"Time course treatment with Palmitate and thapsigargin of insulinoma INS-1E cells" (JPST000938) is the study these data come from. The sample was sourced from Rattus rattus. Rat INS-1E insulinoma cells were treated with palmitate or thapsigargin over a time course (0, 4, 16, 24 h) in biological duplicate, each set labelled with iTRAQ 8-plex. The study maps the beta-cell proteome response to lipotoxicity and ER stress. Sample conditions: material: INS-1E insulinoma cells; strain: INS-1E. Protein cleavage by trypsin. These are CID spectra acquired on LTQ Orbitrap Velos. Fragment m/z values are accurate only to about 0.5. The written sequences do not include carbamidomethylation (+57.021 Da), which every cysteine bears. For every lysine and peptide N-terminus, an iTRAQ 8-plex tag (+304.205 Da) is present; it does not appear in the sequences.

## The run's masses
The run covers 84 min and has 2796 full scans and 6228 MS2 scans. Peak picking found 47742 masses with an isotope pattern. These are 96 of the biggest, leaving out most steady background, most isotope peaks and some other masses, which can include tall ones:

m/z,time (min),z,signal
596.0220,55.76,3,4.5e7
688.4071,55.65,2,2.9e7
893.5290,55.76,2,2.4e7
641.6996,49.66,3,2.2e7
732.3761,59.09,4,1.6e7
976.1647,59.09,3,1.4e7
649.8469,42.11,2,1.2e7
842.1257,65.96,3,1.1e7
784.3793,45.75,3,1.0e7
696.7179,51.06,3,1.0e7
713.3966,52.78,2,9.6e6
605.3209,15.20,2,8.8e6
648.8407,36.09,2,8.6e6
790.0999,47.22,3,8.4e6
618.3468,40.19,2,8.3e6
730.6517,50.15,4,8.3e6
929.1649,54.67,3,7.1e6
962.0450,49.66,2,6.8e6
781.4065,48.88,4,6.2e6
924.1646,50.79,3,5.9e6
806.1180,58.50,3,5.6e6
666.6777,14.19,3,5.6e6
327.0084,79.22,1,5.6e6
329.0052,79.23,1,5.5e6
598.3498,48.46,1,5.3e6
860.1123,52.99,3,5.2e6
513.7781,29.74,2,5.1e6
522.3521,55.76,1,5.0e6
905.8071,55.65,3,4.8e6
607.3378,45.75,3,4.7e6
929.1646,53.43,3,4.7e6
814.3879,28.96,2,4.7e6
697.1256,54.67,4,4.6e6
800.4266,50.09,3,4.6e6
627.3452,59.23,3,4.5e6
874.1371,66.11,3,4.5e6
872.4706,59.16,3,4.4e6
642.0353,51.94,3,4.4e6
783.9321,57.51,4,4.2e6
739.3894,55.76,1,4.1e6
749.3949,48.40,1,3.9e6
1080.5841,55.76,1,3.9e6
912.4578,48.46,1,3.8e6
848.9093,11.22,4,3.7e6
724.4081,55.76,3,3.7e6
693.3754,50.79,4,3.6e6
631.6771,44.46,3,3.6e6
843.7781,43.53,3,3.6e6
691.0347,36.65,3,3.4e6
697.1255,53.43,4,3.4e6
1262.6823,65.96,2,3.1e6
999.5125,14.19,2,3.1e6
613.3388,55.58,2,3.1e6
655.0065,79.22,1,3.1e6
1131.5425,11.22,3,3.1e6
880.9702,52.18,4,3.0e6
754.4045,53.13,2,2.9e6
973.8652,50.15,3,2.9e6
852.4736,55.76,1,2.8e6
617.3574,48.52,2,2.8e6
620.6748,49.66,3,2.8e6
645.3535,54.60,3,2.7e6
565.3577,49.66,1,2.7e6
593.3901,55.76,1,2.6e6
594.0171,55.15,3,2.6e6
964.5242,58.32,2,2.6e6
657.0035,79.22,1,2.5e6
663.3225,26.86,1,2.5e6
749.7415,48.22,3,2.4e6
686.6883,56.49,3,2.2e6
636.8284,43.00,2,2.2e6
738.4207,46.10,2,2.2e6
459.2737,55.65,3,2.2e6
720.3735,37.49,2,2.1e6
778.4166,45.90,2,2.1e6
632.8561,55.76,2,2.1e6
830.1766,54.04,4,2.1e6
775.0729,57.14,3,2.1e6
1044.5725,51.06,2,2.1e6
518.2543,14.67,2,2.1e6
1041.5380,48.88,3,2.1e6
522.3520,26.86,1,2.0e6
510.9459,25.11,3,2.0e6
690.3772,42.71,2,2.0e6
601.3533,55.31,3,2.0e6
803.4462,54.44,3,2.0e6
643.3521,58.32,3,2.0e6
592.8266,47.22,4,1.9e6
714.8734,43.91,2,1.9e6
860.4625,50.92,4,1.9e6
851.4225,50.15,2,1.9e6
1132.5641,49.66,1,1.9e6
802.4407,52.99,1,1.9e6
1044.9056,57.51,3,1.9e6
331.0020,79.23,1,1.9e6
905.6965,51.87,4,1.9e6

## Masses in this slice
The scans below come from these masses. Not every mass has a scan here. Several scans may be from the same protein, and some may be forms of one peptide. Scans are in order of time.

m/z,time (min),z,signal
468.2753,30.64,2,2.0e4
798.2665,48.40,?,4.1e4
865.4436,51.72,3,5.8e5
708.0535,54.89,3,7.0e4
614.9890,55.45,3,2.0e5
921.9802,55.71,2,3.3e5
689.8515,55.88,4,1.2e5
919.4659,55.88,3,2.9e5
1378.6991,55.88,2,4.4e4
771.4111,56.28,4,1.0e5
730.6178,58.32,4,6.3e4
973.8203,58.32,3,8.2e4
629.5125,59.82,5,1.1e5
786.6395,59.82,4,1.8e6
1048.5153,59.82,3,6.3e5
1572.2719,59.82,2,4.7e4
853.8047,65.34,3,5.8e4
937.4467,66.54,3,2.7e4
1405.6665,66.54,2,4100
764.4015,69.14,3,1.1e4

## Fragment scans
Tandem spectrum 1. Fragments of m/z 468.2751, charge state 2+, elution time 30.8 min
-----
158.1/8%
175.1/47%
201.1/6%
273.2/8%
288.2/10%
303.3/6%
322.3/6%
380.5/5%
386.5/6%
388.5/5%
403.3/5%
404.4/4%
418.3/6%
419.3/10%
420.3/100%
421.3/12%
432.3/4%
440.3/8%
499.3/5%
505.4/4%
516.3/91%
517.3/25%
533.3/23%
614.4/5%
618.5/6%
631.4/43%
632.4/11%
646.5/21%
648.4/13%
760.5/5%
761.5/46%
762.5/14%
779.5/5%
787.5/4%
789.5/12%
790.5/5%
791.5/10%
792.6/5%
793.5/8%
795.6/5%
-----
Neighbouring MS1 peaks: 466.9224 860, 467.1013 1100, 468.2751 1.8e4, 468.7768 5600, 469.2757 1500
Sequence: no confident match

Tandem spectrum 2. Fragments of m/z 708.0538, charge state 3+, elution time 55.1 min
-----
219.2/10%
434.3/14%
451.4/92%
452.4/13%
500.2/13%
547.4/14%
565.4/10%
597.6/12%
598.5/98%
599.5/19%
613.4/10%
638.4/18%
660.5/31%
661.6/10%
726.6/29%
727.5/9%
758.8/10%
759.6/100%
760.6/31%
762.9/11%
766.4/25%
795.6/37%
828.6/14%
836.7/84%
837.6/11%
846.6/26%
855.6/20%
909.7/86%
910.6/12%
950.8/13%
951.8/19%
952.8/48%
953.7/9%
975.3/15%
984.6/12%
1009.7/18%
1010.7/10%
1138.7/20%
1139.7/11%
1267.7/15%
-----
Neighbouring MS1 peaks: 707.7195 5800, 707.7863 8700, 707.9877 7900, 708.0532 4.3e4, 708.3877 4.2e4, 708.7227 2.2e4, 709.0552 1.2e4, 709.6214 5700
Sequence: ELLVSYEEEQFK (99%)
Protein: LAS1-like, ribosome biogenesis factor (Las1l, A0A096MJM8, Rattus norvegicus)
Assignments: 434.3: b(1) | 451.4: y(1) | 452.4: y(1) iso1 | 547.4: b(2) | 598.5: y(2) | 599.5: y(2) iso1 | 660.5: b(3) | 661.6: b(3) iso1 | 726.6: y(3) | 727.5: y(3) iso1 | 759.6: b(4) | 760.6: b(4) iso1 | 762.9: b(10)++ | 828.6: b(5)-H2O | 836.7: b(11)++ | 846.6: b(5) | 855.6: y(4) | 984.6: y(5) | 1009.7: b(6) | 1010.7: b(6) iso1 | 1138.7: b(7) | 1139.7: b(7) iso1 | 1267.7: b(8)

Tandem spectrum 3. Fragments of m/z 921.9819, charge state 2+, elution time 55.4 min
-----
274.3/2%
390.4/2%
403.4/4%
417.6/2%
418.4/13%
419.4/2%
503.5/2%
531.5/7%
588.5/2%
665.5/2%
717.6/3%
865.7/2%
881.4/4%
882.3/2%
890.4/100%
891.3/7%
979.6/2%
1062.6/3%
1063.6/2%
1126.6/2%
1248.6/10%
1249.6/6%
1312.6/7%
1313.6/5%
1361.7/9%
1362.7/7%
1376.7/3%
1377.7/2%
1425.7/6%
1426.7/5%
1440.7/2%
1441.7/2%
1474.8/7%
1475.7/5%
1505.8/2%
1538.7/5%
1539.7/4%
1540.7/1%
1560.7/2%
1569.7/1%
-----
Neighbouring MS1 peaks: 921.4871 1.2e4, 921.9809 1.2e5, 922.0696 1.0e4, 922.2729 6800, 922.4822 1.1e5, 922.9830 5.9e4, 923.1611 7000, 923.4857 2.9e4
Sequence: LIGEM(+15.99)NSLFDEVR (99%)
Protein: Syntaxin-18 (Stx18, Q68FW4, Rattus norvegicus)
Assignments: 274.3: y(2) | 390.4: a(1) | 403.4: y(3) | 418.4: b(1) | 419.4: b(1) iso1 | 503.5: a(2) | 531.5: b(2) | 588.5: b(3) | 665.5: y(5) | 717.6: b(4) | 1312.6: y(11) | 1313.6: y(11) iso1 | 1425.7: y(12) | 1426.7: y(12) iso1 | 1440.7: b(10) | 1441.7: b(10) iso1

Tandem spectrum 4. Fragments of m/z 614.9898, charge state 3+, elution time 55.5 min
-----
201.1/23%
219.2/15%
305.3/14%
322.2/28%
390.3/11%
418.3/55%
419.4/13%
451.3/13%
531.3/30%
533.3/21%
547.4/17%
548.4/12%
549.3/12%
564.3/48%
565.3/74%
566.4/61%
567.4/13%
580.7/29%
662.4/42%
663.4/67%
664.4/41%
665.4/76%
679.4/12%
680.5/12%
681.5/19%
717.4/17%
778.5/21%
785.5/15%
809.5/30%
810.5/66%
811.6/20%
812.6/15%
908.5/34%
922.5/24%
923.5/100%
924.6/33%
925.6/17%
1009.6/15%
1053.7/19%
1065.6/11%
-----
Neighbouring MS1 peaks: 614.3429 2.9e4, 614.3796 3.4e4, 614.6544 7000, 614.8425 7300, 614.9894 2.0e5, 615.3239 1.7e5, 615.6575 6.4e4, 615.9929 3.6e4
Same neutral mass as scan 3, in a different charge state and at about the same time. The peaks in common include that scan's b(1), b(2), b(4) and y(5).
Sequence: LIGEM(+15.99)NSLFDEVR (90%)
Protein: Syntaxin-18 (Stx18, Q68FW4, Rattus norvegicus)
Assignments: 418.3: b(1) | 419.4: b(1) iso1 | 531.3: b(2) | 533.3: b(7)++ | 580.7: b(8)-H2O++ | 663.4: b(9)++ | 665.4: y(5) | 717.4: b(4) | 778.5: y(6) | 785.5: b(11)++ | 1065.6: b(7)

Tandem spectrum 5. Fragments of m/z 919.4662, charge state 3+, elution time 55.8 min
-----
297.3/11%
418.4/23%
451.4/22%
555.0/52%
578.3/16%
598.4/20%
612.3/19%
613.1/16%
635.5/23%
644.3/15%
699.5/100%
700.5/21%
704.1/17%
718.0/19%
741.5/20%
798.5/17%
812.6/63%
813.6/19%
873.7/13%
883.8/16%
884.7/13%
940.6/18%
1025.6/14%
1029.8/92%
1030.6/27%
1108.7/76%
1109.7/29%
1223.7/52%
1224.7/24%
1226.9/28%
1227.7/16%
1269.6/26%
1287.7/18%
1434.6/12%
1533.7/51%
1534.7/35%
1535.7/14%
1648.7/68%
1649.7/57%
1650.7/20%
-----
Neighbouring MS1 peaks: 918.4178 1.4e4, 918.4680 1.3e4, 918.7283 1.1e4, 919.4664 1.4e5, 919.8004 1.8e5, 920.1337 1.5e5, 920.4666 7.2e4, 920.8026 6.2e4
Sequence: LCYGLNM(+15.99)DFVDPAQITM(+15.99)K (99%)
Protein: Ribonucleoside-diphosphate reductase (Rrm1, A0A8I5Y915, Rattus norvegicus)
Assignments: 418.4: b(1) | 451.4: y(1) | 555.0: y(7)++ | 578.3: b(2) | 598.4: y(2) | 612.3: y(8)++ | 699.5: y(3) | 700.5: y(3) iso1 | 718.0: b(9)++ | 741.5: b(3) | 798.5: b(4) | 812.6: y(4) | 813.6: y(4) iso1 | 873.7: b(12)++ | 940.6: y(5) | 1025.6: b(6) | 1029.8: b(15)++ | 1108.7: y(7) | 1109.7: y(7) iso1 | 1223.7: y(8) | 1224.7: y(8) iso1 | 1269.6: b(8)-H2O | 1287.7: b(8) | 1434.6: b(9) | 1533.7: b(10) | 1534.7: b(10) iso1 | 1648.7: b(11) | 1649.7: b(11) iso1

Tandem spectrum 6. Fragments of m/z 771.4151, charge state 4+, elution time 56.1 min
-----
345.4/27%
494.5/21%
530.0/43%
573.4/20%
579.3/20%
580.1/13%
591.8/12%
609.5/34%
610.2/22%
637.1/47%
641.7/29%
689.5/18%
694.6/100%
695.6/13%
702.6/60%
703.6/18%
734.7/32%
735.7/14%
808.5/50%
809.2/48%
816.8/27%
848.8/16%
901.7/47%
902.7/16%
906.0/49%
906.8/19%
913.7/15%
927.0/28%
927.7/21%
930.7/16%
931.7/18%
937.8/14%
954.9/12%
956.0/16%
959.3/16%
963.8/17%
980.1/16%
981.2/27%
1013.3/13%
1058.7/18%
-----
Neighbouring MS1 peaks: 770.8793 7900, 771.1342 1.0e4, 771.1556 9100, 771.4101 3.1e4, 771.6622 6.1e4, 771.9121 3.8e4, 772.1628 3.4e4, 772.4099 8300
Sequence: LRDLQGAVDDLDADM(+15.99)KEVEAVR (99%)
Protein: Utrophin (Utrn, G3V7L1, Rattus norvegicus)
Assignments: 345.4: y(3) or b(3)++ | 494.5: b(6)++ | 530.0: b(7)++ | 573.4: y(5) | 637.1: b(9)++ | 641.7: y(8)++ | 689.5: b(3) | 694.6: b(10)++ | 702.6: y(6) | 703.6: y(6) iso1 | 734.7: y(10)++ | 808.5: b(12)++ | 848.8: y(12)++ | 901.7: b(14)++ | 906.0: y(13)++ | 913.7: b(5)-NH3 or b(19)+++ | 930.7: b(5) | 963.8: y(14)++ | 1013.3: y(15)++ | 1058.7: b(7)

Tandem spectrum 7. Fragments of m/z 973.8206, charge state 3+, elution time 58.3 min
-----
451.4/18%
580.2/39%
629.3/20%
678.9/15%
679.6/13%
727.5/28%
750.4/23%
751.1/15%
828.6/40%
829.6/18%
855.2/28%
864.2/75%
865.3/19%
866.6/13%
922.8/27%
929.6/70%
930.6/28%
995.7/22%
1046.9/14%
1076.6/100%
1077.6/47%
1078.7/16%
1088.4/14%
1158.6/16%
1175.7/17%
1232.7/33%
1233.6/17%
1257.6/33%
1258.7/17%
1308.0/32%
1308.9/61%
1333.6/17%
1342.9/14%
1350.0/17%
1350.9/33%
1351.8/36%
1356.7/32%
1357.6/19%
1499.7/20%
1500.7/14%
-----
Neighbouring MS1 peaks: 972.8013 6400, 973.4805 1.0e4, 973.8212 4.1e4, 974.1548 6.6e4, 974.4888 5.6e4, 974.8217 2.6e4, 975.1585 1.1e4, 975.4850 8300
Sequence: RGDAGAEYVM(+15.99)ESTGVFTTM(+15.99)EK (90%)
Protein: a variant or close relative of Glyceraldehyde-3-phosphate dehydrogenase (Gapdh, P04797, Rattus norvegicus)
Assignments: 451.4: y(1) | 580.2: y(2) | 727.5: y(3) | 750.4: b(11)++ | 828.6: y(4) | 829.6: y(4) iso1 | 864.2: b(14)-H2O++ | 922.8: b(15)++ | 929.6: y(5) | 930.6: y(5) iso1 | 1046.9: b(17)++ | 1076.6: y(6) | 1077.6: y(6) iso1 | 1158.6: y(7)-NH3 | 1175.7: y(7) | 1232.7: y(8) | 1233.6: y(8) iso1 | 1333.6: y(9) | 1499.7: b(11) | 1500.7: b(11) iso1

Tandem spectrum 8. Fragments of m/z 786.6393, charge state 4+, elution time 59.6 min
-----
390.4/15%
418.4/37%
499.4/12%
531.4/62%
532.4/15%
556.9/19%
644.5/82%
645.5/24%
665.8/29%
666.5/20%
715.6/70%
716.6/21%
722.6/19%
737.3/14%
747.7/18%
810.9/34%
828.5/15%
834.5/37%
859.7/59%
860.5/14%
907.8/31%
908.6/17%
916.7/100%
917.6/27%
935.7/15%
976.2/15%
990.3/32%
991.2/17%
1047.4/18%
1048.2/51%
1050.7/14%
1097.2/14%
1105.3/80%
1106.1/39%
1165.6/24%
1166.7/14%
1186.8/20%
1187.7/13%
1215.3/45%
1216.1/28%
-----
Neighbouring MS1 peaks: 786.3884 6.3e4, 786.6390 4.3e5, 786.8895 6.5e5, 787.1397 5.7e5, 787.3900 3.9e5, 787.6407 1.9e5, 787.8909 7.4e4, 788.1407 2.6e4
Sequence: LLLAGYDDFNCNIW(+31.99)DAM(+15.99)KGDR (90%)
Protein: Guanine nucleotide-binding protein G(I)/G(S)/G(T) subunit beta-2 (Gnb2, P54313, Rattus norvegicus)
Assignments: 390.4: y(4)++ or a(1) | 418.4: b(1) | 499.4: y(6)++ | 531.4: b(2) | 532.4: b(2) iso1 | 556.9: y(7)++ | 644.5: b(3) | 645.5: b(3) iso1 | 665.8: y(8)++ | 715.6: b(4) | 716.6: b(4) iso1 | 722.6: y(9)++ | 737.3: y(15)+++ | 834.5: y(18)+++ | 859.7: y(11)++ | 907.8: b(13)++ | 916.7: y(12)++ | 935.7: b(6) | 990.3: y(13)++ | 1047.4: y(14)++ | 1050.7: b(7) | 1105.3: y(15)++ | 1165.6: b(8) | 1166.7: b(8) iso1 | 1186.8: y(16)++ | 1215.3: y(17)++

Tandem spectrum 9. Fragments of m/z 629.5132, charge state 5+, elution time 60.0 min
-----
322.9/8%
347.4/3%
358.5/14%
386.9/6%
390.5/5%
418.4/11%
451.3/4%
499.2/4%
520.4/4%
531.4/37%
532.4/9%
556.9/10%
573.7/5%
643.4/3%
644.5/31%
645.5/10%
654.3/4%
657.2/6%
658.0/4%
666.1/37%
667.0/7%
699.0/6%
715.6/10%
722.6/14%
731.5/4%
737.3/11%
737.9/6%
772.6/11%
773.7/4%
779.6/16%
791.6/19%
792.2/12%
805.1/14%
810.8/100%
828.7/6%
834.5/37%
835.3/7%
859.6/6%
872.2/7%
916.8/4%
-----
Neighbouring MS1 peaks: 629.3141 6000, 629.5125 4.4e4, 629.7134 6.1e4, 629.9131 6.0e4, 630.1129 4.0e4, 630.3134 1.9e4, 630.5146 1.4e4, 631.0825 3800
Same neutral mass as scan 8, at another charge and at about the same time. The peaks in common include scan 8's b(3), b(4), y(7)++, y(8)++, y(9)++, y(11)++, y(15)+++ and y(18)+++.
Sequence: LLLAGYDDFNCNIW(+31.99)DAM(+15.99)KGDR (85%); alternatively other (15%)
Protein: Guanine nucleotide-binding protein G(I)/G(S)/G(T) subunit beta-2 (Gnb2, P54313, Rattus norvegicus)
Assignments: 347.4: y(3) | 358.5: b(4)++ | 418.4: b(1) | 531.4: b(2) | 532.4: b(2) iso1 | 556.9: y(7)++ | 644.5: b(3) | 645.5: b(3) iso1 | 666.1: y(8)++ | 715.6: b(4) | 722.6: y(9)++ | 737.3: y(15)+++ | 772.6: b(5) | 773.7: b(5) iso1 | 779.6: y(4) | 791.6: y(16)+++ | 810.8: y(17)+++ | 834.5: y(18)+++ | 859.6: y(11)++

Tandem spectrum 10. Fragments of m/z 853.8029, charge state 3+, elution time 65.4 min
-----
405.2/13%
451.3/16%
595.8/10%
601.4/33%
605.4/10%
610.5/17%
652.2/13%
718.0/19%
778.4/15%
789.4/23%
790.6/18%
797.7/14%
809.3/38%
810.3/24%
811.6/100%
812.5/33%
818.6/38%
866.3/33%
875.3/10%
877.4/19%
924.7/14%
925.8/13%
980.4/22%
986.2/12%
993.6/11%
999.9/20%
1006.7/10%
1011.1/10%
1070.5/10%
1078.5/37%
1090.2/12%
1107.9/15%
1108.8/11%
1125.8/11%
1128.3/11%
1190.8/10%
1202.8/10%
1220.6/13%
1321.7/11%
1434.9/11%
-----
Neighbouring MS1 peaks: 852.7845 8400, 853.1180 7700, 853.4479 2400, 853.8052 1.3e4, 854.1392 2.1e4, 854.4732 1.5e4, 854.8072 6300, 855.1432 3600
Sequence: SCLIVEDSLLNSLPLPVTER (90%)
Protein: RCG37902 (Lrrc8b, A6K5Q4, Rattus norvegicus)
Assignments: 405.2: y(3) | 601.4: y(5) | 718.0: b(10)++ | 778.4: b(4) | 809.3: b(12)-H2O++ | 811.6: y(7) | 812.5: y(7) iso1 | 818.6: b(12)++ | 866.3: b(13)-H2O++ | 875.3: b(13)++ | 877.4: b(5) | 924.7: y(8) | 980.4: b(15)++ | 993.6: y(9)-H2O | 1006.7: b(6) | 1078.5: b(17)++ | 1125.8: y(10) | 1321.7: b(9) | 1434.9: b(10)

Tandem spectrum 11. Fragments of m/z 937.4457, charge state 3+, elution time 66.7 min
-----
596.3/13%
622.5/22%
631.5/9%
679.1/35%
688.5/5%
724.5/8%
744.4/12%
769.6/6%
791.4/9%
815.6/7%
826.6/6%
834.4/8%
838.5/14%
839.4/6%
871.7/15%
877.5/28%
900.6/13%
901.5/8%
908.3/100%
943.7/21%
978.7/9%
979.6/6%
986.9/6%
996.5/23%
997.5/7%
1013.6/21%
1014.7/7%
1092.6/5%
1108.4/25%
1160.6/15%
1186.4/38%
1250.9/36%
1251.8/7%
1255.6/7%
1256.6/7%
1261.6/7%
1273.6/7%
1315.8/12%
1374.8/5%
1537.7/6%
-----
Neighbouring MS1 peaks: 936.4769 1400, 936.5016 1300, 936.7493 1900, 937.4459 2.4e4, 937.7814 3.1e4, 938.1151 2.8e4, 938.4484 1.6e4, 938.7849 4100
Sequence: FM(+15.99)DSVIFTLYNYASNQREEY (99%)
Protein: IQ motif containing GTPase activating protein 1 (Iqgap1, A0A8I6AJK7, Rattus norvegicus)
Assignments: 596.3: y(4) | 631.5: b(8)++ | 724.5: y(5) | 769.6: b(10)++ | 838.5: y(6) | 839.4: y(6) iso1 | 900.6: b(5) | 901.5: b(5) iso1 | 908.3: b(12)++ | 943.7: b(13)++ | 996.5: y(8) | 997.5: y(8) iso1 | 1013.6: b(6) | 1014.7: b(6) iso1 | 1108.4: b(16)++ | 1160.6: b(7) | 1186.4: b(17)++ | 1250.9: b(18)++ | 1255.6: y(10)-H2O | 1261.6: b(8) | 1273.6: y(10) | 1374.8: b(9)

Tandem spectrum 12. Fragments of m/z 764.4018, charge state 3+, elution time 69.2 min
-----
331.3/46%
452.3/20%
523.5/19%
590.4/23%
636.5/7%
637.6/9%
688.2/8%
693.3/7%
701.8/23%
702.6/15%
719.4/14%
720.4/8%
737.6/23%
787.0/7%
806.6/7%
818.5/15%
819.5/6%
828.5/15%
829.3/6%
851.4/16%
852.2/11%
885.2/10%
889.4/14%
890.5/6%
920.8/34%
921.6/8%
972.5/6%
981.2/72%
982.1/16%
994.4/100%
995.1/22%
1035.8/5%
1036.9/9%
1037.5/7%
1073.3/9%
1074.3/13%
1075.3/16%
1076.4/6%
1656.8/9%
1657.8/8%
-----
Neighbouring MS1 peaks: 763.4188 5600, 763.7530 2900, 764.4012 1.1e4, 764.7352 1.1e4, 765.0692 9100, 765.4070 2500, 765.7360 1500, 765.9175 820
Sequence: FALGIFAINEAVESGDVGR with a sodium ion in place of a proton (+21.982 Da) (unlocalised) (90%)
Protein: IQ motif containing GTPase activating protein 1 (Iqgap1, A0A8I6AJK7, Rattus norvegicus)
Assignments: 331.3: y(3) | 452.3: b(1) | 523.5: b(2) | 590.4: y(6) | 636.5: b(3) | 701.8: b(10)++ | 719.4: y(7) | 720.4: y(7) iso1 | 737.6: b(11)++ | 787.0: b(12)++ | 806.6: b(5) | 818.5: y(8) | 828.5: y(16)++ | 851.4: b(13)++ | 885.2: y(17)++ | 889.4: y(9) | 890.5: y(9) iso1 | 920.8: y(18)++ | 981.2: b(16)++

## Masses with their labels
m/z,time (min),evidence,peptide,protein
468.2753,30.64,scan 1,unknown,-
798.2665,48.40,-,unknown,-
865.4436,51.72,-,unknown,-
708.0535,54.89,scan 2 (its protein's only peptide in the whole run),ELLVSYEEEQFK,Las1l (rests on one peptide)
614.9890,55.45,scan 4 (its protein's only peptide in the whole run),LIGEM(+15.99)NSLFDEVR,Stx18 (rests on one peptide)
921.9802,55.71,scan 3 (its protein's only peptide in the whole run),LIGEM(+15.99)NSLFDEVR,Stx18 (rests on one peptide)
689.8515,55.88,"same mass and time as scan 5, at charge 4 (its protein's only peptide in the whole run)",LCYGLNM(+15.99)DFVDPAQITM(+15.99)K,Rrm1 (rests on one peptide)
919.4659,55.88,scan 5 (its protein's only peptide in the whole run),LCYGLNM(+15.99)DFVDPAQITM(+15.99)K,Rrm1 (rests on one peptide)
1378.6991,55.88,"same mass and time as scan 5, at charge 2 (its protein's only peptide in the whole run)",LCYGLNM(+15.99)DFVDPAQITM(+15.99)K,Rrm1 (rests on one peptide)
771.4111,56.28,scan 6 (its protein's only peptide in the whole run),LRDLQGAVDDLDADM(+15.99)KEVEAVR,Utrn (rests on one peptide)
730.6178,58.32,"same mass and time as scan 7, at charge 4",RGDAGAEYVM(+15.99)ESTGVFTTM(+15.99)EK,a variant or close relative of Gapdh
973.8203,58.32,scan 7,RGDAGAEYVM(+15.99)ESTGVFTTM(+15.99)EK,a variant or close relative of Gapdh
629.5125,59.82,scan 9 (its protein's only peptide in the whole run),LLLAGYDDFNCNIW(+31.99)DAM(+15.99)KGDR,Gnb2 (rests on one peptide)
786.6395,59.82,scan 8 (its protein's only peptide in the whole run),LLLAGYDDFNCNIW(+31.99)DAM(+15.99)KGDR,Gnb2 (rests on one peptide)
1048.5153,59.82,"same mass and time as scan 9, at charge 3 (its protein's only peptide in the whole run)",LLLAGYDDFNCNIW(+31.99)DAM(+15.99)KGDR,Gnb2 (rests on one peptide)
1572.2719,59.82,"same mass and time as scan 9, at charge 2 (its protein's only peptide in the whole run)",LLLAGYDDFNCNIW(+31.99)DAM(+15.99)KGDR,Gnb2 (rests on one peptide)
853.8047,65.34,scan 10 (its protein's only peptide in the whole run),SCLIVEDSLLNSLPLPVTER,Lrrc8b (rests on one peptide)
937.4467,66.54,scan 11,FM(+15.99)DSVIFTLYNYASNQREEY,Iqgap1
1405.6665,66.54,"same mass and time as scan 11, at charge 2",FM(+15.99)DSVIFTLYNYASNQREEY,Iqgap1
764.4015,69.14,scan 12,FALGIFAINEAVESGDVGR with a sodium ion in place of a proton (+21.982 Da) (unlocalised),Iqgap1

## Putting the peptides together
- Scans 11 and 12: 2 peptides of IQ motif containing GTPase activating protein 1 (Iqgap1, A0A8I6AJK7, Rattus norvegicus). These scans cover residues 742-760 and 1120-1139 of its 1776 residues.